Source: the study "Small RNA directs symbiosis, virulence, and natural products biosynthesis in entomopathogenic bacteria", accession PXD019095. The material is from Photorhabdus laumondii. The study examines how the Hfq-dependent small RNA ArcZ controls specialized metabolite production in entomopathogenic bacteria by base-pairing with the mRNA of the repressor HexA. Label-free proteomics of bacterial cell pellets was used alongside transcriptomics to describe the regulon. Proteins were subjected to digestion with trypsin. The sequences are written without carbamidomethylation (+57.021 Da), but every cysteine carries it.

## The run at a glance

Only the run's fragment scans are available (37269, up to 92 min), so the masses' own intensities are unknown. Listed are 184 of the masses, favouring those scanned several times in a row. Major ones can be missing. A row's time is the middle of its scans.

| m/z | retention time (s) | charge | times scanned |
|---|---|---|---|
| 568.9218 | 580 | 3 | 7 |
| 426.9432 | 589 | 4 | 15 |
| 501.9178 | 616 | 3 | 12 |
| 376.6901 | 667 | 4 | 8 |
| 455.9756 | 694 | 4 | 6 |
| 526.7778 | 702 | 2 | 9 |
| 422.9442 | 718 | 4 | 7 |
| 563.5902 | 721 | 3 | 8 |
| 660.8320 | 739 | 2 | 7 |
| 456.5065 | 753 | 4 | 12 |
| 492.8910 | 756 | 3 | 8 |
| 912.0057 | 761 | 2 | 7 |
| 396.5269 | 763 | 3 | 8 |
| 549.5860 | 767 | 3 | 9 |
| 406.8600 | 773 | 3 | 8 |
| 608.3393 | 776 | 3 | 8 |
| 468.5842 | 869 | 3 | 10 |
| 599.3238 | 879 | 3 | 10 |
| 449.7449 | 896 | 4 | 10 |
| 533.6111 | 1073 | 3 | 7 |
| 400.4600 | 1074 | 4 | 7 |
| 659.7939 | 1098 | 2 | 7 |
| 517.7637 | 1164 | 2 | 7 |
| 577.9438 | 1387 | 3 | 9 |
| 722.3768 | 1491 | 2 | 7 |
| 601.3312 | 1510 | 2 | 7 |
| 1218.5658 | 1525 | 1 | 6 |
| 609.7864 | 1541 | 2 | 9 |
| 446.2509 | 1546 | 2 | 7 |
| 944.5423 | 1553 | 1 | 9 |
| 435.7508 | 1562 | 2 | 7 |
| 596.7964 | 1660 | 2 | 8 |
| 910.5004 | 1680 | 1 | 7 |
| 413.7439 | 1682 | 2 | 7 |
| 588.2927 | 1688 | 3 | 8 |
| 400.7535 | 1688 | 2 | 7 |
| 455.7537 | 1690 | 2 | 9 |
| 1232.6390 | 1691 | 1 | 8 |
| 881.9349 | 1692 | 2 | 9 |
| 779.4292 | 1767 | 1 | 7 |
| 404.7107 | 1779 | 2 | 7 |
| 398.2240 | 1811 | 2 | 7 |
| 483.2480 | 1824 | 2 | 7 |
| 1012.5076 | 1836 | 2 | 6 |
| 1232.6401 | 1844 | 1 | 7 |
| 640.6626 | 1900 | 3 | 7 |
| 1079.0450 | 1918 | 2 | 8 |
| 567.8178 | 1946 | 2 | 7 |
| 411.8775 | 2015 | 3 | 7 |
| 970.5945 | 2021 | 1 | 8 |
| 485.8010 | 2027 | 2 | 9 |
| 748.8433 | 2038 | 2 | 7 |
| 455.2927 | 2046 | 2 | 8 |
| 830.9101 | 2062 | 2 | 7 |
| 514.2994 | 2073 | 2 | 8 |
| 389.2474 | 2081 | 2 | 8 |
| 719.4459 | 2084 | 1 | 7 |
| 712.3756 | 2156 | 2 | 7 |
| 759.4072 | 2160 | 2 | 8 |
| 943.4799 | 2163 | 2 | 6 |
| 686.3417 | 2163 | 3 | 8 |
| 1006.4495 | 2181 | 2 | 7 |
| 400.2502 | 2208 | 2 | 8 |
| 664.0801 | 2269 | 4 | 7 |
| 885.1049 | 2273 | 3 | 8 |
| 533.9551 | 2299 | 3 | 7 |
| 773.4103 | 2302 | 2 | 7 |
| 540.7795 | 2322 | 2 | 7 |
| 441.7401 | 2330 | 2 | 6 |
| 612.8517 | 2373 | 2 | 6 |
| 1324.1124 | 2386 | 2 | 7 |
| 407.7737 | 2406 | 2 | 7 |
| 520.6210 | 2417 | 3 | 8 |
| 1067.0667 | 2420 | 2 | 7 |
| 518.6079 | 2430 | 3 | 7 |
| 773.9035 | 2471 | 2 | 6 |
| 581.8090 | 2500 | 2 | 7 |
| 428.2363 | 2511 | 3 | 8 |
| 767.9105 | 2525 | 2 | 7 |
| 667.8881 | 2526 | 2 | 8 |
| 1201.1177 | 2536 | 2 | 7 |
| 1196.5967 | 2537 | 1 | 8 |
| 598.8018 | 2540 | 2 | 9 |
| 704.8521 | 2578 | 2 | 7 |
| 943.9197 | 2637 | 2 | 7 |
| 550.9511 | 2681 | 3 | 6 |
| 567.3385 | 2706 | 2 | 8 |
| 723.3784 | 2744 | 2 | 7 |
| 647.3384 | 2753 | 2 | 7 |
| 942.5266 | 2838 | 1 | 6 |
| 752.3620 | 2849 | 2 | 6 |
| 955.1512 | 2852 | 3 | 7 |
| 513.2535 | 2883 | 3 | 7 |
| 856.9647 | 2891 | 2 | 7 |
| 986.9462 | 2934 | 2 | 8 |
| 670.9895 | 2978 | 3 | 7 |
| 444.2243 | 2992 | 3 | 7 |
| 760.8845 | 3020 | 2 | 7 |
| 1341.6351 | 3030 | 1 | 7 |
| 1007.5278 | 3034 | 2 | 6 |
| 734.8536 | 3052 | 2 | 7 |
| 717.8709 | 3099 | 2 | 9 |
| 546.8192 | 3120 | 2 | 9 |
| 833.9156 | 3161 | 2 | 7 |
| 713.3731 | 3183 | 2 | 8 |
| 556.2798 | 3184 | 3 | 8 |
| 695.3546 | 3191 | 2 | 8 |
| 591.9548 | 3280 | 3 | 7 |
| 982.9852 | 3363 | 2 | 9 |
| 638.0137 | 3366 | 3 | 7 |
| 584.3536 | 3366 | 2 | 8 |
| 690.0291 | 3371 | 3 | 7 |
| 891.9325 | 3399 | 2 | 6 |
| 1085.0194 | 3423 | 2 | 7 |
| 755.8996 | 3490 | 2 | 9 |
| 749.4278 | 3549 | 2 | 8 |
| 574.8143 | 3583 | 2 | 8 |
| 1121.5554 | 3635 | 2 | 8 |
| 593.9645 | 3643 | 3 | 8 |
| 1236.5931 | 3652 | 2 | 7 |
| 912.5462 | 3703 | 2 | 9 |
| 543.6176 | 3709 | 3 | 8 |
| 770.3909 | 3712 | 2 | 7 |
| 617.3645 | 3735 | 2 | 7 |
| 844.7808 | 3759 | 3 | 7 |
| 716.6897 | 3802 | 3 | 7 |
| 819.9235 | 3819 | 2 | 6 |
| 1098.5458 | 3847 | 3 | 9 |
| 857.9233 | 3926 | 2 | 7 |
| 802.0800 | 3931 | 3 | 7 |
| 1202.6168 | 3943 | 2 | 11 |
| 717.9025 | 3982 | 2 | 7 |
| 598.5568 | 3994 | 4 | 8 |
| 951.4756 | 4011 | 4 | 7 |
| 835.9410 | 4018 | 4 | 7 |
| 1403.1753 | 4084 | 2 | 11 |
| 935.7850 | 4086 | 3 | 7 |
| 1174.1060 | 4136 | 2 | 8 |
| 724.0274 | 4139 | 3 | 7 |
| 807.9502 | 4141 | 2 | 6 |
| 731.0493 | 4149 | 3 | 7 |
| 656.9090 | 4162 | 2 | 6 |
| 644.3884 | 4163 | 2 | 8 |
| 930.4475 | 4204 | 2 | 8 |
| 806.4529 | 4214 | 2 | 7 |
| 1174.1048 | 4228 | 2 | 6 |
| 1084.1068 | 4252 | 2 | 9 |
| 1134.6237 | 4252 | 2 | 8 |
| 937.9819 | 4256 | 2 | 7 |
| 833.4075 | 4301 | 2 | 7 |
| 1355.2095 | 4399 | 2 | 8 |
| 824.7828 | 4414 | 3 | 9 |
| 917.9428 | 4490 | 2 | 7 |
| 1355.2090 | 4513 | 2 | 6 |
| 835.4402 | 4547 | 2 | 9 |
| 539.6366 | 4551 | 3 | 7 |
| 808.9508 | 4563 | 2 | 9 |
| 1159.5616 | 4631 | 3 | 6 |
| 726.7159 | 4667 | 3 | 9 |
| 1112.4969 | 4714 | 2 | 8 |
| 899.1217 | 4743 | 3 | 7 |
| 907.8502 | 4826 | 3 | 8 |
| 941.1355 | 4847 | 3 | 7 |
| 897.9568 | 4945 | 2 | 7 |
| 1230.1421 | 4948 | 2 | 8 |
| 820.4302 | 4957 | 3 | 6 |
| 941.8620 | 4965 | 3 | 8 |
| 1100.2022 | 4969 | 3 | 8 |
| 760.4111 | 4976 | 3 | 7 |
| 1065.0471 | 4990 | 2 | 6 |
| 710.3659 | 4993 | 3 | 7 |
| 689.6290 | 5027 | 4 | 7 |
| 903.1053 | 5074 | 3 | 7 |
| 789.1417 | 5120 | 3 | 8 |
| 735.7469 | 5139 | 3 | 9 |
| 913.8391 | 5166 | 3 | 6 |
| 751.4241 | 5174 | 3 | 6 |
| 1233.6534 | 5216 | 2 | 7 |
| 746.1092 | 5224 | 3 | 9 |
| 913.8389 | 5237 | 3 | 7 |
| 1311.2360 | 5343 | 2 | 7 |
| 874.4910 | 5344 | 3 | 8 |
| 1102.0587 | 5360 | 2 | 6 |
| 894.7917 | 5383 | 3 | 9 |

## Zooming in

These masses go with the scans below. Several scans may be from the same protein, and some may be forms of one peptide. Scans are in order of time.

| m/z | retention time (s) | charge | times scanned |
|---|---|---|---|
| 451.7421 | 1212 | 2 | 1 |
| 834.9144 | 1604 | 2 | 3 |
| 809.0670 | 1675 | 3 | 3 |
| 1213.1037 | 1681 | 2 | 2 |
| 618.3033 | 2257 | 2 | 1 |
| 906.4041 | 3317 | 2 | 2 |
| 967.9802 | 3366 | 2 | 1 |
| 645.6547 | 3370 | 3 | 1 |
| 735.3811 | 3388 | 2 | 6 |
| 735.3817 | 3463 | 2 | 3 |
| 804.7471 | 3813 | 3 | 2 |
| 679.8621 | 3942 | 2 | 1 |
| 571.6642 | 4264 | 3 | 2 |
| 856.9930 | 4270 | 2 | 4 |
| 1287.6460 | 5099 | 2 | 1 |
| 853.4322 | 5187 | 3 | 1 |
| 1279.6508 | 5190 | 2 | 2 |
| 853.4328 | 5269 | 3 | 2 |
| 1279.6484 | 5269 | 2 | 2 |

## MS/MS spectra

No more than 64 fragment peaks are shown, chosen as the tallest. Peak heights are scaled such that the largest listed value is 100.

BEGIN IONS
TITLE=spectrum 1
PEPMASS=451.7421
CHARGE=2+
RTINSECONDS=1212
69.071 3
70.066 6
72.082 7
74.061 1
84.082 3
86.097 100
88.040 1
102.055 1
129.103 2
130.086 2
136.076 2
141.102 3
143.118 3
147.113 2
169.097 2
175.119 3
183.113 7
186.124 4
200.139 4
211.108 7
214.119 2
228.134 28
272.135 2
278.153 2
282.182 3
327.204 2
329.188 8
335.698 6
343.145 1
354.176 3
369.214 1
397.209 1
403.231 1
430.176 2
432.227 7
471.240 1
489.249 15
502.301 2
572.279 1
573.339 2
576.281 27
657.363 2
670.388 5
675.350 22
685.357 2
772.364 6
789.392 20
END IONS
Proposed peptides: {"INVSGPGMK": 0.99}
Source protein: Bifunctional aspartokinase/homoserine dehydrogenase (thrA, A0A6L9JP66)
Matched peaks: 70.066 [Imm-P]; 72.082 [Imm-V]; 84.082 [Imm-K-NH3]; 86.097 [Imm-L/I]; 129.103 [y1-H2O]; 130.086 [y1-NH3]; 147.113 [y1]; 186.124 [internal NV-CO]; 200.139 [a2]; 211.108 [b2-NH3]; 214.119 [internal NV]; 228.134 [b2]; 278.153 [y2]; 327.204 [b3]; 343.145 [internal GPGM]; 397.209 [b4-NH3]; 432.227 [y4]; 489.249 [y5]; 576.281 [y6]; 675.350 [y7]; 772.364 [y8-NH3]; 789.392 [y8]

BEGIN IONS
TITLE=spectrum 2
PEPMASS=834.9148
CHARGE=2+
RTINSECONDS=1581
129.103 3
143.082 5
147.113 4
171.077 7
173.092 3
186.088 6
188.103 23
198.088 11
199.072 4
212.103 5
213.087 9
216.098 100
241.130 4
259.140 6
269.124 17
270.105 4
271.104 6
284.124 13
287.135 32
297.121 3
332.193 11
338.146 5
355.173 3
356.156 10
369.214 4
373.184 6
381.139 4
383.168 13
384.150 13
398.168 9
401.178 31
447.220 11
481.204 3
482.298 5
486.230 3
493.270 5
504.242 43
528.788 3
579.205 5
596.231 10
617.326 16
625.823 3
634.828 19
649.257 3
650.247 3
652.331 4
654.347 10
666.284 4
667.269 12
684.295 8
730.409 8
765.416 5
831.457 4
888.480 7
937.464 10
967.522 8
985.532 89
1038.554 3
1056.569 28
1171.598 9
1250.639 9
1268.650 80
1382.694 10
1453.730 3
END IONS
Proposed peptides: {"NTANPDAPGTLIGDGQK": 0.99}
Source protein: Bifunctional aspartokinase/homoserine dehydrogenase (thrA, A0A6L9JP66)
Matched peaks: 129.103 [y1-H2O]; 147.113 [y1]; 173.092 [internal TA]; 186.088 [internal AN]; 188.103 [a2]; 198.088 [b2-H2O]; 199.072 [b2-NH3]; 212.103 [internal NP]; 213.087 [internal PD]; 216.098 [b2]; 259.140 [a3]; 269.124 [b3-H2O]; 284.124 [internal PDA]; 287.135 [b3]; 332.193 [y3]; 369.214 [internal PGTL]; 373.184 [a4]; 383.168 [b4-H2O]; 384.150 [b4-NH3]; 398.168 [internal ANPD]; 401.178 [b4]; 447.220 [y4]; 481.204 [b5-NH3]; 482.298 [internal PGTLI]; 486.230 [y5-H2O]; 493.270 [y10^2+]; 504.242 [y5]; 528.788 [y11^2+]; 596.231 [b6-NH3]; 617.326 [y6]; 625.823 [y13-H2O^2+]; 634.828 [y13^2+]; 666.284 [b7-H2O]; 667.269 [b7-NH3]; 684.295 [b7]; 730.409 [y7]; 831.457 [y8]; 888.480 [y9]; 967.522 [y10-H2O]; 985.532 [y10]; 1038.554 [y11-H2O]; 1056.569 [y11]; 1171.598 [y12]; 1250.639 [y13-H2O]; 1268.650 [y13]; 1382.694 [y14]; 1453.730 [y15]

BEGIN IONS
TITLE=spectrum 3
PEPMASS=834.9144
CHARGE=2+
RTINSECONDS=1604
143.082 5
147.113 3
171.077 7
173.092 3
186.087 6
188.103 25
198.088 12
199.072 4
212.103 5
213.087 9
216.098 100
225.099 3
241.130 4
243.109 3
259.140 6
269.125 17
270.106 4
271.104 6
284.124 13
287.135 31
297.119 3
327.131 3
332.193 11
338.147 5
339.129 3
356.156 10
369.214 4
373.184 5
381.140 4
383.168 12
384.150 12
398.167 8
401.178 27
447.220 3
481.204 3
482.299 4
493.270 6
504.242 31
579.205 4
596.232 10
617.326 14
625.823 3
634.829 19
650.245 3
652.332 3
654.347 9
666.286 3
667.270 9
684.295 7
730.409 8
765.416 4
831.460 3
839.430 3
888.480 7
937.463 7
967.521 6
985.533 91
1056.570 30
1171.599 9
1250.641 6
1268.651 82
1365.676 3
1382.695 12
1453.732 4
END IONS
Same precursor as scan 2 and at about the same time. Recurring here: scan 2's y10, y10^2+, y11, y12, y13, y13^2+, y14 and y15.
Proposed peptides: {"NTANPDAPGTLIGDGQK": 0.99}
Source protein: Bifunctional aspartokinase/homoserine dehydrogenase (thrA, A0A6L9JP66)
Matched peaks: 147.113 [y1]; 173.092 [internal TA]; 186.087 [internal AN]; 188.103 [a2]; 198.088 [b2-H2O]; 199.072 [b2-NH3]; 212.103 [internal NP]; 213.087 [internal PD]; 216.098 [b2]; 259.140 [a3]; 269.125 [b3-H2O]; 270.106 [b3-NH3]; 284.124 [internal PDA]; 287.135 [b3]; 327.131 [internal NPD]; 332.193 [y3]; 369.214 [internal PGTL]; 373.184 [a4]; 383.168 [b4-H2O]; 384.150 [b4-NH3]; 398.167 [internal ANPD]; 401.178 [b4]; 447.220 [y4]; 481.204 [b5-NH3]; 482.299 [internal PGTLI]; 493.270 [y10^2+]; 504.242 [y5]; 596.232 [b6-NH3]; 617.326 [y6]; 625.823 [y13-H2O^2+]; 634.829 [y13^2+]; 666.286 [b7-H2O]; 667.270 [b7-NH3]; 684.295 [b7]; 730.409 [y7]; 831.460 [y8]; 888.480 [y9]; 967.521 [y10-H2O]; 985.533 [y10]; 1056.570 [y11]; 1171.599 [y12]; 1250.641 [y13-H2O]; 1268.651 [y13]; 1365.676 [y14-NH3]; 1382.695 [y14]; 1453.732 [y15]

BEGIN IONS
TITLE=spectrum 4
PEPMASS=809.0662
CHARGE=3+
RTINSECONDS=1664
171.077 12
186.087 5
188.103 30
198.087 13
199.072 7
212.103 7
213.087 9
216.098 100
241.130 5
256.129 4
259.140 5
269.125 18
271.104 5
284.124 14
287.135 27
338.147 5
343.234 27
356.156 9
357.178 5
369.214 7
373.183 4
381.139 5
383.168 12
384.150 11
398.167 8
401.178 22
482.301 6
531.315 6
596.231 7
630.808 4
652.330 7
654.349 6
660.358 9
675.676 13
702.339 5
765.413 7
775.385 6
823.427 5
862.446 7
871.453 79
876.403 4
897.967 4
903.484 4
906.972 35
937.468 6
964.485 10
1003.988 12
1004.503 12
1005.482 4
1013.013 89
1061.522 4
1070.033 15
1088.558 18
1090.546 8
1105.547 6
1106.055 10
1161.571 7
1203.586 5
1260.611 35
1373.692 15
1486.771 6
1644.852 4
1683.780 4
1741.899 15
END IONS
Relative to scan 2, the neutral mass is about 756.36 Da heavier. Shared peaks include that scan's b2, b3 and b4. Shifted by that mass: scan 2's y1 to 903.484 (y8 here), y3 to 1088.558 (y10 here), y4 to 1203.586 (y11 here), y5 to 1260.611 (y12 here), y6 to 1373.692 (y13 here).
Proposed peptides: {"NTANPDAPGTLIGDGQKDESTPVK": 0.99}
Source protein: Bifunctional aspartokinase/homoserine dehydrogenase (thrA, A0A6L9JP66)
Matched peaks: 186.087 [internal AN]; 188.103 [a2]; 198.087 [b2-H2O]; 199.072 [b2-NH3]; 212.103 [internal NP]; 213.087 [internal PD]; 216.098 [b2]; 256.129 [internal PGT]; 259.140 [a3]; 269.125 [b3-H2O]; 284.124 [internal PDA]; 287.135 [b3]; 343.234 [y3]; 369.214 [internal PGTL]; 373.183 [a4]; 383.168 [b4-H2O]; 384.150 [b4-NH3]; 398.167 [internal ANPD]; 401.178 [b4]; 482.301 [internal PGTLI]; 531.315 [y5]; 596.231 [b6-NH3]; 630.808 [y12^2+]; 660.358 [y6]; 775.385 [y7]; 862.446 [y17-H2O^2+]; 871.453 [y17^2+]; 897.967 [y18-H2O^2+]; 903.484 [y8]; 906.972 [y18^2+]; 964.485 [y19^2+]; 1004.503 [y20-NH3^2+]; 1013.013 [y20^2+]; 1061.522 [y21-NH3^2+]; 1070.033 [y21^2+]; 1088.558 [y10]; 1105.547 [y22^2+]; 1106.055 [y22^2+ M+1]; 1203.586 [y11]; 1260.611 [y12]; 1373.692 [y13]; 1486.771 [y14]; 1644.852 [y16]; 1741.899 [y17]

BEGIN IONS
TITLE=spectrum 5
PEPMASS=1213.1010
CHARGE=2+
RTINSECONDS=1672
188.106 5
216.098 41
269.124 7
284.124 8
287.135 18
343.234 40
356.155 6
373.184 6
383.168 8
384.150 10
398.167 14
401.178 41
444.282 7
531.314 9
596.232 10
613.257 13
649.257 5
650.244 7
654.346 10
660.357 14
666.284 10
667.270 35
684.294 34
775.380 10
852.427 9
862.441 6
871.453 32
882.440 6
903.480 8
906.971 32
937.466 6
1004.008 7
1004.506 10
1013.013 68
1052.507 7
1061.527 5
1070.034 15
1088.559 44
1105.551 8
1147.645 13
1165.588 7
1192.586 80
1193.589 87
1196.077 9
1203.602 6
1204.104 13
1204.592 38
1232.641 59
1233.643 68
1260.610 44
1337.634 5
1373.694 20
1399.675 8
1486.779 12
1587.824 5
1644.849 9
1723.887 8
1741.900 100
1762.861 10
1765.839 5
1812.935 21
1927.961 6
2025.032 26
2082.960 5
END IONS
Same neutral mass as scan 4, at another charge and at about the same time. Shared peaks include scan 4's y14, y16, y17, y17^2+, y18^2+, y20^2+, y21^2+ and y22^2+.
Proposed peptides: {"NTANPDAPGTLIGDGQKDESTPVK": 0.99}
Source protein: Bifunctional aspartokinase/homoserine dehydrogenase (thrA, A0A6L9JP66)
Matched peaks: 188.106 [a2]; 216.098 [b2]; 269.124 [b3-H2O]; 284.124 [internal PDA]; 287.135 [b3]; 343.234 [y3]; 373.184 [a4]; 383.168 [b4-H2O]; 384.150 [b4-NH3]; 398.167 [internal ANPD]; 401.178 [b4]; 444.282 [y4]; 531.314 [y5]; 596.232 [b6-NH3]; 613.257 [b6]; 660.357 [y6]; 666.284 [b7-H2O]; 667.270 [b7-NH3]; 684.294 [b7]; 775.380 [y7]; 862.441 [y17-H2O^2+]; 871.453 [y17^2+]; 903.480 [y8]; 906.971 [y18^2+]; 1004.008 [y20-H2O^2+]; 1004.506 [y20-NH3^2+]; 1013.013 [y20^2+]; 1052.507 [b11]; 1061.527 [y21-NH3^2+]; 1070.034 [y21^2+]; 1088.559 [y10]; 1105.551 [y22^2+]; 1165.588 [b12]; 1204.592 [precursor-NH3^2+]; 1260.610 [y12]; 1337.634 [b14]; 1373.694 [y13]; 1486.779 [y14]; 1587.824 [y15]; 1644.849 [y16]; 1723.887 [y17-H2O]; 1741.900 [y17]; 1765.839 [b18]; 1812.935 [y18]; 1927.961 [y19]; 2025.032 [y20]; 2082.960 [b21]

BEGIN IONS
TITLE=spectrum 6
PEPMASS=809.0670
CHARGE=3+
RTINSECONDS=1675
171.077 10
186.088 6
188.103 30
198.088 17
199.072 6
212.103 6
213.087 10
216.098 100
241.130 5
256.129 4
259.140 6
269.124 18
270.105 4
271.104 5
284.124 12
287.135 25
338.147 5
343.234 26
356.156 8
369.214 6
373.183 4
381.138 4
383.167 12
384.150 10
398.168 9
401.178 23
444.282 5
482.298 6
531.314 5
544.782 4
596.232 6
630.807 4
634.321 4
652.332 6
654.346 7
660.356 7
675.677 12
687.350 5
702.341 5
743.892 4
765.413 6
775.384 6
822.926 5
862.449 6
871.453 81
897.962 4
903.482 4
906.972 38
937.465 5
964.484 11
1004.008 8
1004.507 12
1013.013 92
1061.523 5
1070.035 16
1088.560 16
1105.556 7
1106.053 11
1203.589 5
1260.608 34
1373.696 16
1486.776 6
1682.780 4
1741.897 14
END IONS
Same precursor as scan 4 and at about the same time. The peaks in common include that scan's y14, y17, y17^2+, y18^2+, y19^2+, y20^2+, y21^2+ and y22^2+.
Proposed peptides: {"NTANPDAPGTLIGDGQKDESTPVK": 0.99}
Source protein: Bifunctional aspartokinase/homoserine dehydrogenase (thrA, A0A6L9JP66)
Matched peaks: 186.088 [internal AN]; 188.103 [a2]; 198.088 [b2-H2O]; 199.072 [b2-NH3]; 212.103 [internal NP]; 213.087 [internal PD]; 216.098 [b2]; 256.129 [internal PGT]; 259.140 [a3]; 269.124 [b3-H2O]; 270.105 [b3-NH3]; 284.124 [internal PDA]; 287.135 [b3]; 343.234 [y3]; 369.214 [internal PGTL]; 373.183 [a4]; 383.167 [b4-H2O]; 384.150 [b4-NH3]; 398.168 [internal ANPD]; 401.178 [b4]; 444.282 [y4]; 482.298 [internal PGTLI]; 531.314 [y5]; 544.782 [y10^2+]; 596.232 [b6-NH3]; 630.807 [y12^2+]; 660.356 [y6]; 687.350 [y13^2+]; 743.892 [y14^2+]; 775.384 [y7]; 822.926 [y16^2+]; 862.449 [y17-H2O^2+]; 871.453 [y17^2+]; 897.962 [y18-H2O^2+]; 903.482 [y8]; 906.972 [y18^2+]; 964.484 [y19^2+]; 1004.008 [y20-H2O^2+]; 1004.507 [y20-NH3^2+]; 1013.013 [y20^2+]; 1061.523 [y21-NH3^2+]; 1070.035 [y21^2+]; 1088.560 [y10]; 1105.556 [y22^2+]; 1106.053 [y22^2+ M+1]; 1203.589 [y11]; 1260.608 [y12]; 1373.696 [y13]; 1486.776 [y14]; 1741.897 [y17]

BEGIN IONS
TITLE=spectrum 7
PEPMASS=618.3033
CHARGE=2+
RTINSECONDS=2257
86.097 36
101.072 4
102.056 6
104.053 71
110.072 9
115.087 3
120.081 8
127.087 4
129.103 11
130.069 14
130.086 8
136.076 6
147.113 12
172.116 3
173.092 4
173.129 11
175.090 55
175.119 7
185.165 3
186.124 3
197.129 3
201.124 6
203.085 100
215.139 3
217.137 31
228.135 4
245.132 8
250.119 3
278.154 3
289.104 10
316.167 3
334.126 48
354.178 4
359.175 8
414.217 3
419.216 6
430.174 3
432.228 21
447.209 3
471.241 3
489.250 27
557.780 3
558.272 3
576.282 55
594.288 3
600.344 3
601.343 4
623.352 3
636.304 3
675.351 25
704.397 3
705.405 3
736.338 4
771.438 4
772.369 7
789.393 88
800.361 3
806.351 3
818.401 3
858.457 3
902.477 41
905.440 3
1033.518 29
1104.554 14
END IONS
Against scan 1, this peptide measures about 333.12 Da heavier. The peaks in common include that scan's y1, y2, y4, y5, y6, y7 and y8.
Proposed peptides: {"MAMINVSGPGMK": 0.99}
Source protein: Bifunctional aspartokinase/homoserine dehydrogenase (thrA, A0A6L9JP66)
Matched peaks: 86.097 [Imm-L/I]; 104.053 [Imm-M]; 129.103 [y1-H2O]; 130.086 [y1-NH3]; 147.113 [y1]; 175.090 [a2]; 203.085 [b2]; 217.137 [internal MI-CO]; 228.135 [internal IN]; 245.132 [internal MI]; 278.154 [y2]; 316.167 [internal AMI]; 334.126 [b3]; 359.175 [internal MIN]; 414.217 [y4-H2O]; 419.216 [a4]; 432.228 [y4]; 447.209 [b4]; 489.250 [y5]; 558.272 [y6-H2O]; 576.282 [y6]; 675.351 [y7]; 772.369 [y8-NH3]; 789.393 [y8]; 902.477 [y9]; 1033.518 [y10]; 1104.554 [y11]

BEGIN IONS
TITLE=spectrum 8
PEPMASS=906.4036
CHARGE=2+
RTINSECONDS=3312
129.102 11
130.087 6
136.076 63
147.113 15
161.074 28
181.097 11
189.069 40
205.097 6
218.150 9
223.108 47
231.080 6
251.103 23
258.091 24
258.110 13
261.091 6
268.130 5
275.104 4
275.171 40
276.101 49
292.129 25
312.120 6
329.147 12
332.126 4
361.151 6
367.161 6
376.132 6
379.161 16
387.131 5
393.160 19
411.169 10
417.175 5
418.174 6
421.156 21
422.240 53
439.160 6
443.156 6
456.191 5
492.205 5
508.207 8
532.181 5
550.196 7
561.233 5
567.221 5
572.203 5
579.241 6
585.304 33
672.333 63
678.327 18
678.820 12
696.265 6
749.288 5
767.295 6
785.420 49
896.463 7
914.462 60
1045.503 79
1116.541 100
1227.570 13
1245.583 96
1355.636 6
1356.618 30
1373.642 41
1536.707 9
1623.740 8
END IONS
Proposed peptides: {"GMSYQEAMELSYFGAK": 0.99}
Source protein: Bifunctional aspartokinase/homoserine dehydrogenase (thrA, A0A6L9JP66)
Matched peaks: 129.102 [y1-H2O]; 130.087 [y1-NH3]; 136.076 [Imm-Y]; 147.113 [y1]; 161.074 [a2]; 189.069 [b2]; 205.097 [internal FG]; 218.150 [y2]; 223.108 [internal SY-CO]; 251.103 [internal SY]; 258.091 [b3-H2O]; 258.110 [internal QE]; 261.091 [internal ME]; 275.171 [y3]; 276.101 [b3]; 292.129 [internal YQ]; 329.147 [internal QEA]; 332.126 [internal EAM]; 361.151 [internal SYQ-H2O]; 379.161 [internal SYQ]; 411.169 [a4]; 421.156 [b4-H2O]; 422.240 [y4]; 439.160 [b4]; 492.205 [internal YQEA]; 508.207 [internal SYQE]; 550.196 [b5-NH3]; 567.221 [b5]; 585.304 [y5]; 672.333 [y6]; 696.265 [b6]; 749.288 [b7-H2O]; 785.420 [y7]; 914.462 [y8]; 1045.503 [y9]; 1116.541 [y10]; 1227.570 [y11-H2O]; 1245.583 [y11]; 1355.636 [y12-H2O]; 1356.618 [y12-NH3]; 1373.642 [y12]; 1536.707 [y13]; 1623.740 [y14]

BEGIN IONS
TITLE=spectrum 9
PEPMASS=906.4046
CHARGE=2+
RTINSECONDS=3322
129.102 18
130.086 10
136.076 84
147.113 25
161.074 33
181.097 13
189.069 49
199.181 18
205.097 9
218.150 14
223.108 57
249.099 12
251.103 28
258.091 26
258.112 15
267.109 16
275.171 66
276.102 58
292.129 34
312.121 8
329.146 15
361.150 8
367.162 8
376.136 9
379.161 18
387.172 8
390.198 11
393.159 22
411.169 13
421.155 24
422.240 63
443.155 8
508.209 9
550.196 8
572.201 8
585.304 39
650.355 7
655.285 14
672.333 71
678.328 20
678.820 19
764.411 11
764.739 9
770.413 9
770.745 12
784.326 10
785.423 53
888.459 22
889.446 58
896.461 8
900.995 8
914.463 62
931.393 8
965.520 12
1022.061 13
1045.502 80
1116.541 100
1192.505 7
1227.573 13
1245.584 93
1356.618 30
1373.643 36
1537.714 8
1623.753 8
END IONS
Same precursor as scan 8 and at about the same time. The peaks in common include scan 8's y5, y6, y7, y8, y9, y10, y11 and y12.
Proposed peptides: {"GMSYQEAMELSYFGAK": 0.99}
Source protein: Bifunctional aspartokinase/homoserine dehydrogenase (thrA, A0A6L9JP66)
Matched peaks: 129.102 [y1-H2O]; 130.086 [y1-NH3]; 136.076 [Imm-Y]; 147.113 [y1]; 161.074 [a2]; 189.069 [b2]; 205.097 [internal FG]; 218.150 [y2]; 223.108 [internal SY-CO]; 251.103 [internal SY]; 258.091 [b3-H2O]; 258.112 [internal QE]; 275.171 [y3]; 276.102 [b3]; 292.129 [internal YQ]; 329.146 [internal QEA]; 361.150 [internal SYQ-H2O]; 379.161 [internal SYQ]; 421.155 [b4-H2O]; 422.240 [y4]; 508.209 [internal SYQE]; 550.196 [b5-NH3]; 585.304 [y5]; 672.333 [y6]; 785.423 [y7]; 914.463 [y8]; 1045.502 [y9]; 1116.541 [y10]; 1227.573 [y11-H2O]; 1245.584 [y11]; 1356.618 [y12-NH3]; 1373.643 [y12]

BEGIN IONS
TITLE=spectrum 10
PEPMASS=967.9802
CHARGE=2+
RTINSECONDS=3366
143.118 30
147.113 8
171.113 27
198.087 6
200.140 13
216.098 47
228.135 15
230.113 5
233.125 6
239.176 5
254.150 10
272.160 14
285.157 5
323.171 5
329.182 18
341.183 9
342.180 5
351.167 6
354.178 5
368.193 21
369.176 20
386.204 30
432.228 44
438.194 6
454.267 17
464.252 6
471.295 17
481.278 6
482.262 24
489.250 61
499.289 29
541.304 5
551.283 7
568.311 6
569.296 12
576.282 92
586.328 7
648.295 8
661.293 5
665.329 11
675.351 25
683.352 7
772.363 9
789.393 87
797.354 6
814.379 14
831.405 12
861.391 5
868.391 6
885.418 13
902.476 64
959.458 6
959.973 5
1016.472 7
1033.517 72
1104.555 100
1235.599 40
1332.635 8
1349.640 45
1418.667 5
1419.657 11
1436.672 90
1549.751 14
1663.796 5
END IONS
Relative to scan 7, the neutral mass is about 699.35 Da heavier. The peaks in common include that scan's y1, y4, y5, y6, y7, y8 and y11.
Proposed peptides: {"GITNLSNMAMINVSGPGMK": 0.99}
Source protein: Bifunctional aspartokinase/homoserine dehydrogenase (thrA, A0A6L9JP66)
Matched peaks: 143.118 [a2]; 147.113 [y1]; 171.113 [b2]; 198.087 [internal TN-H2O]; 200.140 [internal NL-CO]; 216.098 [internal TN]; 228.135 [internal NL]; 254.150 [b3-H2O]; 272.160 [b3]; 329.182 [internal ITN]; 341.183 [internal VSGP]; 342.180 [internal VSGP M+1]; 368.193 [b4-H2O]; 369.176 [b4-NH3]; 386.204 [b4]; 432.228 [y4]; 471.295 [a5]; 481.278 [b5-H2O]; 482.262 [b5-NH3]; 489.250 [y5]; 499.289 [b5]; 568.311 [b6-H2O]; 569.296 [b6-NH3]; 576.282 [y6]; 675.351 [y7]; 772.363 [y8-NH3]; 789.393 [y8]; 814.379 [b8-NH3]; 831.405 [b8]; 885.418 [b9-NH3]; 959.458 [precursor-NH3^2+]; 959.973 [precursor-NH3^2+ M+1]; 1104.555 [y11]; 1235.599 [y12]; 1349.640 [y13]; 1418.667 [y14-H2O]; 1419.657 [y14-NH3]; 1436.672 [y14]; 1549.751 [y15]; 1663.796 [y16]

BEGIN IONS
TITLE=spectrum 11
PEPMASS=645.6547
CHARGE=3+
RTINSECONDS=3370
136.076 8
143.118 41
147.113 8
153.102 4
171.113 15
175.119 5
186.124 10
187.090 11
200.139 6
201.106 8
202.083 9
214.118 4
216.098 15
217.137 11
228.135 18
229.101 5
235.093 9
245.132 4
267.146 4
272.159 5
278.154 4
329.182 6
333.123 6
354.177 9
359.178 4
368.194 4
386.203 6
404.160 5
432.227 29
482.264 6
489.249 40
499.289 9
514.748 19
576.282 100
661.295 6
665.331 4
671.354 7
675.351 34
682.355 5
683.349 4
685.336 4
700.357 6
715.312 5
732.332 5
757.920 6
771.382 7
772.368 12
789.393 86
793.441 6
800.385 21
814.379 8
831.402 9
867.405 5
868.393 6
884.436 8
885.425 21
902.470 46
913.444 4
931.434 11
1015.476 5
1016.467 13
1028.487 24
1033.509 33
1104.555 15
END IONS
Same neutral mass as scan 10, at another charge and at about the same time. The peaks in common include that scan's b8, y1, y4, y5, y6, y7, y8 and y11.
Proposed peptides: {"GITNLSNMAMINVSGPGMK": 0.99}
Source protein: Bifunctional aspartokinase/homoserine dehydrogenase (thrA, A0A6L9JP66)
Matched peaks: 143.118 [a2]; 147.113 [y1]; 153.102 [b2-H2O]; 171.113 [b2]; 186.124 [internal NV-CO]; 200.139 [internal NL-CO]; 202.083 [internal SN]; 214.118 [internal NV]; 216.098 [internal TN]; 217.137 [internal MI-CO]; 228.135 [internal NL]; 245.132 [internal MI]; 272.159 [b3]; 278.154 [y2]; 329.182 [internal ITN]; 333.123 [internal SNM]; 359.178 [internal MIN]; 368.194 [b4-H2O]; 386.203 [b4]; 404.160 [internal SNMA]; 432.227 [y4]; 482.264 [b5-NH3]; 489.249 [y5]; 499.289 [b5]; 576.282 [y6]; 675.351 [y7]; 682.355 [b7-H2O]; 683.349 [b7-H2O M+1]; 700.357 [b7]; 771.382 [y8-H2O]; 772.368 [y8-NH3]; 789.393 [y8]; 814.379 [b8-NH3]; 831.402 [b8]; 884.436 [b9-H2O]; 1015.476 [b10-H2O]; 1104.555 [y11]

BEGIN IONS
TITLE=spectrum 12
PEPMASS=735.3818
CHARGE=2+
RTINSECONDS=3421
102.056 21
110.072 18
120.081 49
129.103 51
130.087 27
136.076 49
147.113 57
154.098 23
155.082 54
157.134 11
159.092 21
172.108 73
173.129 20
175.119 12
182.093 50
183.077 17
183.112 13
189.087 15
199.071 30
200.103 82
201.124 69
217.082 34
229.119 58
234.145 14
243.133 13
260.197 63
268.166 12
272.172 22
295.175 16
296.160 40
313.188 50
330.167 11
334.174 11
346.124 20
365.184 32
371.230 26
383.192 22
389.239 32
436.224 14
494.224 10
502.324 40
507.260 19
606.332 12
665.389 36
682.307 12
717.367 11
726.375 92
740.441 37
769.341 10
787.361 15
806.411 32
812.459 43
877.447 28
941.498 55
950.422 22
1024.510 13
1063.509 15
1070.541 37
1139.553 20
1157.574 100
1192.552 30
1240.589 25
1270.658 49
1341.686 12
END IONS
Proposed peptides: {"QALSEEFYLELK": 0.99}
Source protein: Bifunctional aspartokinase/homoserine dehydrogenase (thrA, A0A6L9JP66)
Matched peaks: 102.056 [Imm-E]; 120.081 [Imm-F]; 129.103 [y1-H2O]; 130.087 [y1-NH3]; 136.076 [Imm-Y]; 147.113 [y1]; 172.108 [a2]; 173.129 [internal LS-CO]; 182.093 [b2-H2O]; 183.077 [b2-NH3]; 183.112 [internal LS-H2O]; 189.087 [internal SE-CO]; 199.071 [internal SE-H2O]; 200.103 [b2]; 201.124 [internal LS]; 217.082 [internal SE]; 243.133 [internal LE]; 260.197 [y2]; 295.175 [b3-H2O]; 296.160 [b3-NH3]; 313.188 [b3]; 330.167 [internal LSE]; 346.124 [internal SEE]; 371.230 [y3-H2O]; 383.192 [b4-NH3]; 389.239 [y3]; 502.324 [y4]; 665.389 [y5]; 726.375 [precursor-H2O^2+]; 787.361 [b7-H2O]; 812.459 [y6]; 941.498 [y7]; 950.422 [b8-H2O]; 1063.509 [b9-H2O]; 1070.541 [y8]; 1139.553 [y9-H2O]; 1157.574 [y9]; 1192.552 [b10-H2O]; 1270.658 [y10]; 1341.686 [y11]

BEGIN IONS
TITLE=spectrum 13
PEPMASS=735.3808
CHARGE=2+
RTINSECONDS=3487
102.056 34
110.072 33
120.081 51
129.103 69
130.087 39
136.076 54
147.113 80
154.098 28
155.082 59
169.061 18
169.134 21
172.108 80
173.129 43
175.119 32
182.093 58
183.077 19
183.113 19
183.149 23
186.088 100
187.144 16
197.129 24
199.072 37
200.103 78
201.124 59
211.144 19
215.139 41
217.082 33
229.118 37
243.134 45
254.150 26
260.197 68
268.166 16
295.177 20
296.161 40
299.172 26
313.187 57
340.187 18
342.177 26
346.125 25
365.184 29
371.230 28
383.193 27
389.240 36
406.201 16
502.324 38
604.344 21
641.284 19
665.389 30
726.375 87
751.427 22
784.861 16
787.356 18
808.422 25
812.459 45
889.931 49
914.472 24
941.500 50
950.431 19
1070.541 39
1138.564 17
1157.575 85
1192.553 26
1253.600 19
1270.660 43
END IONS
Same precursor as scan 12. Shared peaks include scan 12's y3, y4, y5, y6, y7, y8, y9 and y10.
Proposed peptides: {"QALSEEFYLELK": 0.99}
Source protein: Bifunctional aspartokinase/homoserine dehydrogenase (thrA, A0A6L9JP66)
Matched peaks: 102.056 [Imm-E]; 120.081 [Imm-F]; 129.103 [y1-H2O]; 130.087 [y1-NH3]; 136.076 [Imm-Y]; 147.113 [y1]; 172.108 [a2]; 173.129 [internal LS-CO]; 182.093 [b2-H2O]; 183.077 [b2-NH3]; 183.113 [internal LS-H2O]; 199.072 [internal SE-H2O]; 200.103 [b2]; 201.124 [internal LS]; 215.139 [internal LE-CO]; 217.082 [internal SE]; 243.134 [internal LE]; 260.197 [y2]; 295.177 [b3-H2O]; 296.161 [b3-NH3]; 313.187 [b3]; 346.125 [internal SEE]; 371.230 [y3-H2O]; 383.193 [b4-NH3]; 389.240 [y3]; 406.201 [internal YLE]; 502.324 [y4]; 641.284 [b6-NH3]; 665.389 [y5]; 726.375 [precursor-H2O^2+]; 787.356 [b7-H2O]; 812.459 [y6]; 941.500 [y7]; 950.431 [b8-H2O]; 1070.541 [y8]; 1157.575 [y9]; 1192.553 [b10-H2O]; 1270.660 [y10]

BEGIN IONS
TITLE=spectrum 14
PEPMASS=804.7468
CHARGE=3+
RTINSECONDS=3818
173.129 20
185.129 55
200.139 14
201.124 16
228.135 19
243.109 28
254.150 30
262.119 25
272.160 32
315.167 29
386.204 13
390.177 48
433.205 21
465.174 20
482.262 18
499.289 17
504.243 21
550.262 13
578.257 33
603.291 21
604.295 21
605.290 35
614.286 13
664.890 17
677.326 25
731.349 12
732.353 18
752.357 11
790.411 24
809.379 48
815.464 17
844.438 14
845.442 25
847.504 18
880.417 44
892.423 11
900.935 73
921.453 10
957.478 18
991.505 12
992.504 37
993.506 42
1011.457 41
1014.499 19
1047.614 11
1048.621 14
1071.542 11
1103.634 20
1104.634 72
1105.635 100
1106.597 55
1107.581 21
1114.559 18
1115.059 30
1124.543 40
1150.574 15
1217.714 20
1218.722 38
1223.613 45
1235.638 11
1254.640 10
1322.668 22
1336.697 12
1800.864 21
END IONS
Proposed peptides: {"IASLNIPDDHIVLMAGFTAGNDK": 0.99}
Source protein: Bifunctional aspartokinase/homoserine dehydrogenase (thrA, A0A6L9JP66)
Matched peaks: 185.129 [b2]; 243.109 [internal AGN]; 254.150 [b3-H2O]; 272.160 [b3]; 315.167 [internal SLN]; 386.204 [internal ASLN]; 433.205 [y4]; 465.174 [internal PDDH]; 482.262 [b5-NH3]; 499.289 [b5]; 504.243 [y5]; 578.257 [internal PDDHI]; 605.290 [y6]; 677.326 [internal PDDHIV]; 752.357 [y7]; 809.379 [y8]; 880.417 [y9]; 892.423 [y17-NH3^2+]; 900.935 [y17^2+]; 957.478 [y18^2+]; 1011.457 [y10]; 1014.499 [y19^2+]; 1114.559 [y21^2+]; 1115.059 [y21^2+ M+1]; 1124.543 [y11]; 1223.613 [y12]; 1336.697 [y13]; 1800.864 [y17]

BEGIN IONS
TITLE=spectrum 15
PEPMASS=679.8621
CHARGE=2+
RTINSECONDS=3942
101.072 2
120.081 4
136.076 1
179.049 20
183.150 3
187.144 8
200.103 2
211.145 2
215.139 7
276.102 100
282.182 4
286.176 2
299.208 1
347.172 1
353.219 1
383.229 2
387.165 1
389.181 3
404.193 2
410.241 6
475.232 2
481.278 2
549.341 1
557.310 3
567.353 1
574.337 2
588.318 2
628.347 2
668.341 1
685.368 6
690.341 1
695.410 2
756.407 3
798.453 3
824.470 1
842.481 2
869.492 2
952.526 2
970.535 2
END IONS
Proposed peptides: {"TIAPIAQFQIPC": 0.99}
Source protein: Bifunctional aspartokinase/homoserine dehydrogenase (thrA, A0A6L9JP66)
Matched peaks: 101.072 [Imm-Q]; 120.081 [Imm-F]; 179.049 [y1]; 183.150 [internal PI-CO]; 187.144 [a2]; 200.103 [internal AQ]; 211.145 [internal PI]; 215.139 [b2]; 276.102 [y2]; 282.182 [internal IAP]; 286.176 [b3]; 347.172 [internal AQF]; 353.219 [internal APIA]; 383.229 [b4]; 389.181 [y3]; 404.193 [internal QFQ]; 410.241 [internal PIAQ]; 475.232 [internal AQFQ]; 549.341 [b6-H2O]; 557.310 [internal PIAQF]; 567.353 [b6]; 685.368 [internal PIAQFQ]; 695.410 [b7]; 824.470 [b8-H2O]; 842.481 [b8]; 952.526 [b9-H2O]; 970.535 [b9]

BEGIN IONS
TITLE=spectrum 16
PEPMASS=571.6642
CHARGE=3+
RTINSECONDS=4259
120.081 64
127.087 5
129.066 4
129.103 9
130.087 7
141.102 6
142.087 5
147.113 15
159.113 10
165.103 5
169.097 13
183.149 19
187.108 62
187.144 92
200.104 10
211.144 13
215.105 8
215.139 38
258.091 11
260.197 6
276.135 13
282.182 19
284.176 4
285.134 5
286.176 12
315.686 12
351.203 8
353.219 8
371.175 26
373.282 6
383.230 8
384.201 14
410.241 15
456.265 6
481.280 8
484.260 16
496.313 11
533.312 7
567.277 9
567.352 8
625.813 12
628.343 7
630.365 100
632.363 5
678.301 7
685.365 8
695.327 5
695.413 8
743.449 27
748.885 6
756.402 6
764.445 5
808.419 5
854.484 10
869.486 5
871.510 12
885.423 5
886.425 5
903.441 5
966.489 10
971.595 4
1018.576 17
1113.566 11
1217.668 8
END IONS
Against scan 15, the neutral mass is about 354.26 Da heavier. Shared peaks include scan 15's b2, b3, b4, b6 and b7. Moved by the same mass: that scan's y1 to 533.312 (y4 here), y2 to 630.365 (y5 here), y3 to 743.449 (y6 here).
Proposed peptides: {"TIAPIAQFQIPCLIK": 0.99}
Source protein: Bifunctional aspartokinase/homoserine dehydrogenase (thrA, A0A6L9JP66)
Matched peaks: 120.081 [Imm-F]; 129.103 [y1-H2O]; 130.087 [y1-NH3]; 141.102 [internal AP-CO]; 147.113 [y1]; 169.097 [internal AP]; 183.149 [internal PI-CO]; 187.144 [y3^2+]; 200.104 [internal AQ]; 211.144 [internal PI]; 215.139 [b2]; 258.091 [internal PC]; 260.197 [y2]; 276.135 [internal QF]; 282.182 [internal IAP]; 286.176 [b3]; 315.686 [y5^2+]; 353.219 [internal APIA]; 371.175 [internal IPC]; 373.282 [y3]; 383.230 [b4]; 410.241 [internal PIAQ]; 484.260 [internal IPCL]; 496.313 [b5]; 533.312 [y4]; 567.352 [b6]; 630.365 [y5]; 685.365 [internal PIAQFQ]; 695.413 [b7]; 743.449 [y6]; 854.484 [y7-NH3]; 871.510 [y7]; 1018.576 [y8]; 1217.668 [y10]

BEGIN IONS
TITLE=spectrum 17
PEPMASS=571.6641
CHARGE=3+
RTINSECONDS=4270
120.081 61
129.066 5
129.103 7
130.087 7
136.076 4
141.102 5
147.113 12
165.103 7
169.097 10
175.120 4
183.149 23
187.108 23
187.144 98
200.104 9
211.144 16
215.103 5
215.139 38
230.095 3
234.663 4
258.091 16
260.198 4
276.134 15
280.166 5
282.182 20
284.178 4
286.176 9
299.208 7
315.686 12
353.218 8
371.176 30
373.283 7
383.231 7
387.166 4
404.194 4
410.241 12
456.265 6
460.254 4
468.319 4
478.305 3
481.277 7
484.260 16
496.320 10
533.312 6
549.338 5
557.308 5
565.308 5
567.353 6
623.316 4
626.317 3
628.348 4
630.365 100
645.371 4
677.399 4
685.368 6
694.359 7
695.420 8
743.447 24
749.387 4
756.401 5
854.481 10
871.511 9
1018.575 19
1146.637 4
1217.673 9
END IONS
The same precursor as scan 16 and at about the same time. The peaks in common include that scan's y3^2+, y4, y5, y5^2+, y6, y7, y8 and y10.
Proposed peptides: {"TIAPIAQFQIPCLIK": 0.99}
Source protein: Bifunctional aspartokinase/homoserine dehydrogenase (thrA, A0A6L9JP66)
Matched peaks: 120.081 [Imm-F]; 129.103 [y1-H2O]; 130.087 [y1-NH3]; 141.102 [internal AP-CO]; 147.113 [y1]; 169.097 [internal AP]; 183.149 [internal PI-CO]; 187.144 [y3^2+]; 200.104 [internal AQ]; 211.144 [internal PI]; 215.139 [b2]; 230.095 [internal PC-CO]; 258.091 [internal PC]; 260.198 [y2]; 276.134 [internal QF]; 282.182 [internal IAP]; 286.176 [b3]; 315.686 [y5^2+]; 353.218 [internal APIA]; 371.176 [internal IPC]; 373.283 [y3]; 383.231 [b4]; 404.194 [internal QFQ]; 410.241 [internal PIAQ]; 460.254 [internal IAQF]; 478.305 [b5-H2O]; 484.260 [internal IPCL]; 533.312 [y4]; 549.338 [b6-H2O]; 557.308 [internal PIAQF]; 565.308 [y9-NH3^2+]; 567.353 [b6]; 630.365 [y5]; 677.399 [b7-H2O]; 685.368 [internal PIAQFQ]; 743.447 [y6]; 854.481 [y7-NH3]; 871.511 [y7]; 1018.575 [y8]; 1146.637 [y9]; 1217.673 [y10]

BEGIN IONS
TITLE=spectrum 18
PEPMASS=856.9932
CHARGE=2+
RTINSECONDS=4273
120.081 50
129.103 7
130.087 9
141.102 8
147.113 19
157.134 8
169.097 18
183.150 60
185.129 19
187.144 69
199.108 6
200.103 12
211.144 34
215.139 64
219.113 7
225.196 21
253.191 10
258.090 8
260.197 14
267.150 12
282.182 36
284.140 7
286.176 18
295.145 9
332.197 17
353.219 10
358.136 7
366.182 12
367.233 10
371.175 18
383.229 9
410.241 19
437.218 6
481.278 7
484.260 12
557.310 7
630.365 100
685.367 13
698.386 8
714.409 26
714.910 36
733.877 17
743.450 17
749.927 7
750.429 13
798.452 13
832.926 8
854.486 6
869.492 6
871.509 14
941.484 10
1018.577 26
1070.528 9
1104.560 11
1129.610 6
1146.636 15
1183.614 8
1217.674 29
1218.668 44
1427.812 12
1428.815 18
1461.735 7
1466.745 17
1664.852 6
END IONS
Same neutral mass as scan 16, at another charge and at about the same time. Recurring here: scan 16's b4, y1, y2, y5, y6, y7, y8 and y10.
Proposed peptides: {"TIAPIAQFQIPCLIK": 0.99}
Source protein: Bifunctional aspartokinase/homoserine dehydrogenase (thrA, A0A6L9JP66)
Matched peaks: 120.081 [Imm-F]; 129.103 [y1-H2O]; 130.087 [y1-NH3]; 141.102 [internal AP-CO]; 147.113 [y1]; 157.134 [internal IA-CO]; 169.097 [internal AP]; 183.150 [internal PI-CO]; 185.129 [internal IA]; 187.144 [a2]; 200.103 [internal AQ]; 211.144 [internal PI]; 215.139 [b2]; 258.090 [internal PC]; 260.197 [y2]; 282.182 [internal IAP]; 286.176 [b3]; 353.219 [internal APIA]; 371.175 [internal IPC]; 383.229 [b4]; 410.241 [internal PIAQ]; 484.260 [internal IPCL]; 557.310 [internal PIAQF]; 630.365 [y5]; 685.367 [internal PIAQFQ]; 714.409 [y12^2+]; 714.910 [y12^2+ M+1]; 743.450 [y6]; 749.927 [y13^2+]; 750.429 [y13^2+ M+1]; 854.486 [y7-NH3]; 871.509 [y7]; 1018.577 [y8]; 1129.610 [y9-NH3]; 1146.636 [y9]; 1217.674 [y10]; 1427.812 [y12]; 1428.815 [y12 M+1]

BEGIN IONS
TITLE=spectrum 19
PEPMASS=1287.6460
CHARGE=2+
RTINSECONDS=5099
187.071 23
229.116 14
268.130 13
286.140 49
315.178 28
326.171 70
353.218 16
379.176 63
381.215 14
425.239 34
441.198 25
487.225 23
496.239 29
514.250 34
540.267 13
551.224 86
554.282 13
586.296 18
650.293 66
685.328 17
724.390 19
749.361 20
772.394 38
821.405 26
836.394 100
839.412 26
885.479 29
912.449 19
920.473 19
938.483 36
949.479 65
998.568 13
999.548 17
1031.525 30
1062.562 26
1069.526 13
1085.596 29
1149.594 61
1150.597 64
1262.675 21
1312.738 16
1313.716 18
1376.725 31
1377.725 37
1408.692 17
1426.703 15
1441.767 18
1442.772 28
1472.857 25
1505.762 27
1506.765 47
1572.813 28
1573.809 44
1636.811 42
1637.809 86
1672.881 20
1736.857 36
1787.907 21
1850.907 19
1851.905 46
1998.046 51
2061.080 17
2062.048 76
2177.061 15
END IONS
Proposed peptides: {"EGVLDPLDVMENLSIISVVGDGM(+15.99)R": 0.99}
Source protein: Bifunctional aspartokinase/homoserine dehydrogenase (thrA, A0A6L9JP66)
Matched peaks: 187.071 [b2]; 229.116 [internal LD]; 268.130 [b3-H2O]; 286.140 [b3]; 315.178 [y3-CH4SO]; 326.171 [internal LDP]; 379.176 [y3]; 381.215 [b4-H2O]; 425.239 [internal VLDP]; 441.198 [internal DPLD]; 487.225 [y5-CH4SO]; 496.239 [b5-H2O]; 514.250 [b5]; 551.224 [y5]; 586.296 [y6-CH4SO]; 650.293 [y6]; 685.328 [internal PLDVME]; 724.390 [b7]; 749.361 [y7]; 772.394 [y8-CH4SO]; 821.405 [b8-H2O]; 836.394 [y8]; 839.412 [b8]; 885.479 [y9-CH4SO]; 920.473 [b9-H2O]; 938.483 [b9]; 949.479 [y9]; 998.568 [y10-CH4SO]; 1062.562 [y10]; 1069.526 [b10]; 1085.596 [y11-CH4SO]; 1149.594 [y11]; 1150.597 [y11 M+1]; 1262.675 [y12]; 1312.738 [y13-CH4SO]; 1376.725 [y13]; 1377.725 [y13 M+1]; 1441.767 [y14-CH4SO]; 1442.772 [y14-CH4SO M+1]; 1505.762 [y14]; 1506.765 [y14 M+1]; 1572.813 [y15-CH4SO]; 1573.809 [y15-CH4SO M+1]; 1636.811 [y15]; 1850.907 [y17]

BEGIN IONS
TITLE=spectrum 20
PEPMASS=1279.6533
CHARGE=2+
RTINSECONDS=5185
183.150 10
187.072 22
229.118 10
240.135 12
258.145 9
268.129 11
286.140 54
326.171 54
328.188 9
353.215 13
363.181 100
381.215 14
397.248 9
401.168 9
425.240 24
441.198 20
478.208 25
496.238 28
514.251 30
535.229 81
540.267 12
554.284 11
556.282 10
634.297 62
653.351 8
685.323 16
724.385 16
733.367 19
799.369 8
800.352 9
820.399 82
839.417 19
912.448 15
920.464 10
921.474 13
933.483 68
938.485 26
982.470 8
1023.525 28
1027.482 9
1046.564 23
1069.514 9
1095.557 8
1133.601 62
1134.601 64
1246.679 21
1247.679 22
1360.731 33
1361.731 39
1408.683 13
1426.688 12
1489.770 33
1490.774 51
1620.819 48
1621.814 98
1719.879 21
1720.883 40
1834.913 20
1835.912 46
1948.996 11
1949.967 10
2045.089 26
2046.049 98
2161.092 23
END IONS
Compared with scan 19, the neutral mass is about 15.99 Da lighter. The peaks in common include that scan's b2, b3, b5, b7, b8 and b9. Shifted by that mass: that scan's y3 to 363.181, y5 to 535.229, y6 to 634.297, y7 to 733.367, y8 to 820.399.
Proposed peptides: {"EGVLDPLDVMENLSIISVVGDGMR": 0.99}
Source protein: Bifunctional aspartokinase/homoserine dehydrogenase (thrA, A0A6L9JP66)
Matched peaks: 187.072 [b2]; 229.118 [internal LD]; 258.145 [a3]; 268.129 [b3-H2O]; 286.140 [b3]; 326.171 [internal LDP]; 328.188 [internal VLD]; 363.181 [y3]; 381.215 [b4-H2O]; 425.240 [internal VLDP]; 441.198 [internal DPLD]; 478.208 [y4]; 496.238 [b5-H2O]; 514.251 [b5]; 535.229 [y5]; 556.282 [internal PLDVM]; 634.297 [y6]; 685.323 [internal PLDVME]; 724.385 [b7]; 733.367 [y7]; 820.399 [y8]; 839.417 [b8]; 933.483 [y9]; 938.485 [b9]; 1046.564 [y10]; 1133.601 [y11]; 1134.601 [y11 M+1]; 1246.679 [y12]; 1247.679 [y12 M+1]; 1360.731 [y13]; 1361.731 [y13 M+1]; 1489.770 [y14]; 1490.774 [y14 M+1]; 1620.819 [y15]; 1719.879 [y16]; 1720.883 [b16-H2O]; 1834.913 [y17]

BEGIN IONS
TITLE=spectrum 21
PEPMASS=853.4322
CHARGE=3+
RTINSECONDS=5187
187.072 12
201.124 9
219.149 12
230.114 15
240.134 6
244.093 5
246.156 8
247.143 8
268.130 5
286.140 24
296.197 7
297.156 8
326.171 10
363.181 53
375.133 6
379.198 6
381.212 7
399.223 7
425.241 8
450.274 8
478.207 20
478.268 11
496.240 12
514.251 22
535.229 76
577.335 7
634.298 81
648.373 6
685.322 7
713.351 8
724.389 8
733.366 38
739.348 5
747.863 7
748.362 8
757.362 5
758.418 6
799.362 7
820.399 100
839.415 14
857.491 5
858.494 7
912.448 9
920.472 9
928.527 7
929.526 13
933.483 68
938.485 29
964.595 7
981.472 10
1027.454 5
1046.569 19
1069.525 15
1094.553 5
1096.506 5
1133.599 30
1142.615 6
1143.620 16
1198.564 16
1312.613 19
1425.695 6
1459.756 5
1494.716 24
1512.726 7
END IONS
The same neutral mass as scan 20, in a different charge state and at about the same time. Shared peaks include scan 20's y4, y5, y6, y7, y8, y9, y10 and y11.
Proposed peptides: {"EGVLDPLDVMENLSIISVVGDGMR": 0.99}
Source protein: Bifunctional aspartokinase/homoserine dehydrogenase (thrA, A0A6L9JP66)
Matched peaks: 187.072 [b2]; 201.124 [internal LS]; 244.093 [internal EN]; 268.130 [b3-H2O]; 286.140 [b3]; 326.171 [internal LDP]; 363.181 [y3]; 375.133 [internal MEN]; 381.212 [b4-H2O]; 399.223 [b4]; 425.241 [internal VLDP]; 478.207 [y4]; 496.240 [b5-H2O]; 514.251 [b5]; 535.229 [y5]; 634.298 [y6]; 685.322 [internal PLDVME]; 724.389 [b7]; 733.366 [y7]; 820.399 [y8]; 839.415 [b8]; 920.472 [b9-H2O]; 933.483 [y9]; 938.485 [b9]; 1046.569 [y10]; 1069.525 [b10]; 1133.599 [y11]; 1198.564 [b11]; 1312.613 [b12]; 1425.695 [b13]; 1494.716 [b14-H2O]; 1512.726 [b14]
Apparently also in the isolation window: FVESVDVAVNLGIDAR (2+, m/z 852.45): 246.156 [y2]; 247.143 [b2]; 758.418 [y7]; 857.491 [y8]; 928.527 [y9]; 1142.615 [y11]

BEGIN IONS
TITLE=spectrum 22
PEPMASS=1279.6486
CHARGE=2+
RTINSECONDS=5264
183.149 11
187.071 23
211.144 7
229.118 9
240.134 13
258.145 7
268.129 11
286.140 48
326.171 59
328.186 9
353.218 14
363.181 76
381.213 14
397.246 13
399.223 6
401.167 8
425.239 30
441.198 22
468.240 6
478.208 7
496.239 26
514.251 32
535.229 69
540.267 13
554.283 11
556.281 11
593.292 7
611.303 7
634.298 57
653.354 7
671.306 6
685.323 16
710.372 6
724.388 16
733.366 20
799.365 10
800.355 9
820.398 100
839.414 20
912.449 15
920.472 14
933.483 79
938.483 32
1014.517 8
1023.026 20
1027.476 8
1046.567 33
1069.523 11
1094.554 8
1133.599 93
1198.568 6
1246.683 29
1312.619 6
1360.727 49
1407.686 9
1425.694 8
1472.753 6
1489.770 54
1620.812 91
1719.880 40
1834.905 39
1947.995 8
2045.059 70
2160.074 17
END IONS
Same neutral mass as scan 21, at another charge. Shared peaks include that scan's y4, y5, y6, y7, y8, y9, y10 and y11.
Proposed peptides: {"EGVLDPLDVMENLSIISVVGDGMR": 0.99}
Source protein: Bifunctional aspartokinase/homoserine dehydrogenase (thrA, A0A6L9JP66)
Matched peaks: 183.149 [internal PL-CO]; 187.071 [b2]; 211.144 [internal PL]; 229.118 [internal LD]; 258.145 [a3]; 268.129 [b3-H2O]; 286.140 [b3]; 326.171 [internal LDP]; 328.186 [internal VLD]; 363.181 [y3]; 381.213 [b4-H2O]; 399.223 [b4]; 425.239 [internal VLDP]; 441.198 [internal DPLD]; 478.208 [y4]; 496.239 [b5-H2O]; 514.251 [b5]; 535.229 [y5]; 556.281 [internal PLDVM]; 593.292 [b6-H2O]; 611.303 [b6]; 634.298 [y6]; 685.323 [internal PLDVME]; 724.388 [b7]; 733.366 [y7]; 820.398 [y8]; 839.414 [b8]; 920.472 [b9-H2O]; 933.483 [y9]; 938.483 [b9]; 1014.517 [y19-NH3^2+]; 1023.026 [y19^2+]; 1046.567 [y10]; 1069.523 [b10]; 1133.599 [y11]; 1198.568 [b11]; 1246.683 [y12]; 1312.619 [b12]; 1360.727 [y13]; 1407.686 [b13-H2O]; 1425.694 [b13]; 1472.753 [y14-NH3]; 1489.770 [y14]; 1620.812 [y15]; 1719.880 [y16]; 1834.905 [y17]; 1947.995 [y18]; 2045.059 [y19]; 2160.074 [y20]

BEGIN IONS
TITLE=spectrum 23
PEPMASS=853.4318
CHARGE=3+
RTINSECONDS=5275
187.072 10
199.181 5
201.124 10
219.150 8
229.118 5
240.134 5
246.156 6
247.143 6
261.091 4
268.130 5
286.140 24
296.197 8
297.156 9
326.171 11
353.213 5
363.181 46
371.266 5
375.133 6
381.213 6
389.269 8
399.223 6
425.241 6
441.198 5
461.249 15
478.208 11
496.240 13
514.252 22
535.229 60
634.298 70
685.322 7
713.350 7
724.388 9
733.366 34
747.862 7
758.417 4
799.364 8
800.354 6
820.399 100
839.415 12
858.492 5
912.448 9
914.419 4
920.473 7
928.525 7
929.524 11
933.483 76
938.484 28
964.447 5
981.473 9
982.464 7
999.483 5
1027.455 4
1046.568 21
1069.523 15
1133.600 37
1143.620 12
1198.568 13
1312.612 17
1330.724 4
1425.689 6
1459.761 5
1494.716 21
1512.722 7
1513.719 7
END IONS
The same precursor as scan 21. Shared peaks include scan 21's y4, y5, y6, y7, y8, y9, y10 and y11.
Proposed peptides: {"EGVLDPLDVMENLSIISVVGDGMR": 0.99}
Source protein: Bifunctional aspartokinase/homoserine dehydrogenase (thrA, A0A6L9JP66)
Matched peaks: 187.072 [b2]; 201.124 [internal LS]; 229.118 [internal LD]; 261.091 [internal ME]; 268.130 [b3-H2O]; 286.140 [b3]; 326.171 [internal LDP]; 363.181 [y3]; 375.133 [internal MEN]; 381.213 [b4-H2O]; 399.223 [b4]; 425.241 [internal VLDP]; 441.198 [internal DPLD]; 478.208 [y4]; 496.240 [b5-H2O]; 514.252 [b5]; 535.229 [y5]; 634.298 [y6]; 685.322 [internal PLDVME]; 724.388 [b7]; 733.366 [y7]; 820.399 [y8]; 839.415 [b8]; 920.473 [b9-H2O]; 933.483 [y9]; 938.484 [b9]; 1046.568 [y10]; 1069.523 [b10]; 1133.600 [y11]; 1198.568 [b11]; 1312.612 [b12]; 1425.689 [b13]; 1494.716 [b14-H2O]; 1512.722 [b14]; 1513.719 [b14 M+1]

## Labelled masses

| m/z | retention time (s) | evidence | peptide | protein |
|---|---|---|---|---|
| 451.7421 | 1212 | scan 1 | INVSGPGMK | thrA |
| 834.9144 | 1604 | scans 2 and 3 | NTANPDAPGTLIGDGQK | thrA |
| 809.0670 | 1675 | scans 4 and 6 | NTANPDAPGTLIGDGQKDESTPVK | thrA |
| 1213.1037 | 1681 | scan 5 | NTANPDAPGTLIGDGQKDESTPVK | thrA |
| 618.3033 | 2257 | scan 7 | MAMINVSGPGMK | thrA |
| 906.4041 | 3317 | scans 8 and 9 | GMSYQEAMELSYFGAK | thrA |
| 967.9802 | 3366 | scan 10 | GITNLSNMAMINVSGPGMK | thrA |
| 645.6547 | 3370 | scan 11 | GITNLSNMAMINVSGPGMK | thrA |
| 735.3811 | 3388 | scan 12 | QALSEEFYLELK | thrA |
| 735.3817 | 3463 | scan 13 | QALSEEFYLELK | thrA |
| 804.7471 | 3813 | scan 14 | IASLNIPDDHIVLMAGFTAGNDK | thrA |
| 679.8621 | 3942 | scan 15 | TIAPIAQFQIPC | thrA |
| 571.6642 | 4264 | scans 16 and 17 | TIAPIAQFQIPCLIK | thrA |
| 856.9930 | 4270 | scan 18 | TIAPIAQFQIPCLIK | thrA |
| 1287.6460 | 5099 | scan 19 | EGVLDPLDVMENLSIISVVGDGM(+15.99)R | thrA |
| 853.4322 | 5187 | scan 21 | EGVLDPLDVMENLSIISVVGDGMR | thrA |
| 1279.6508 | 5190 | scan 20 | EGVLDPLDVMENLSIISVVGDGMR | thrA |
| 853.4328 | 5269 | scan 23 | EGVLDPLDVMENLSIISVVGDGMR | thrA |
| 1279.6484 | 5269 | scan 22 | EGVLDPLDVMENLSIISVVGDGMR | thrA |

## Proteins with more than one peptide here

- Scans 1, 2, 3, 4, 5, 6, 7, 8, 9, 10, 11, 12, 13, 14, 15, 16, 17, 18, 19, 20, 21, 22 and 23: 11 peptides of Bifunctional aspartokinase/homoserine dehydrogenase (thrA, A0A6L9JP66). These scans cover residues 174-196, 248-263, 269-326 and 372-407 of its 819 residues.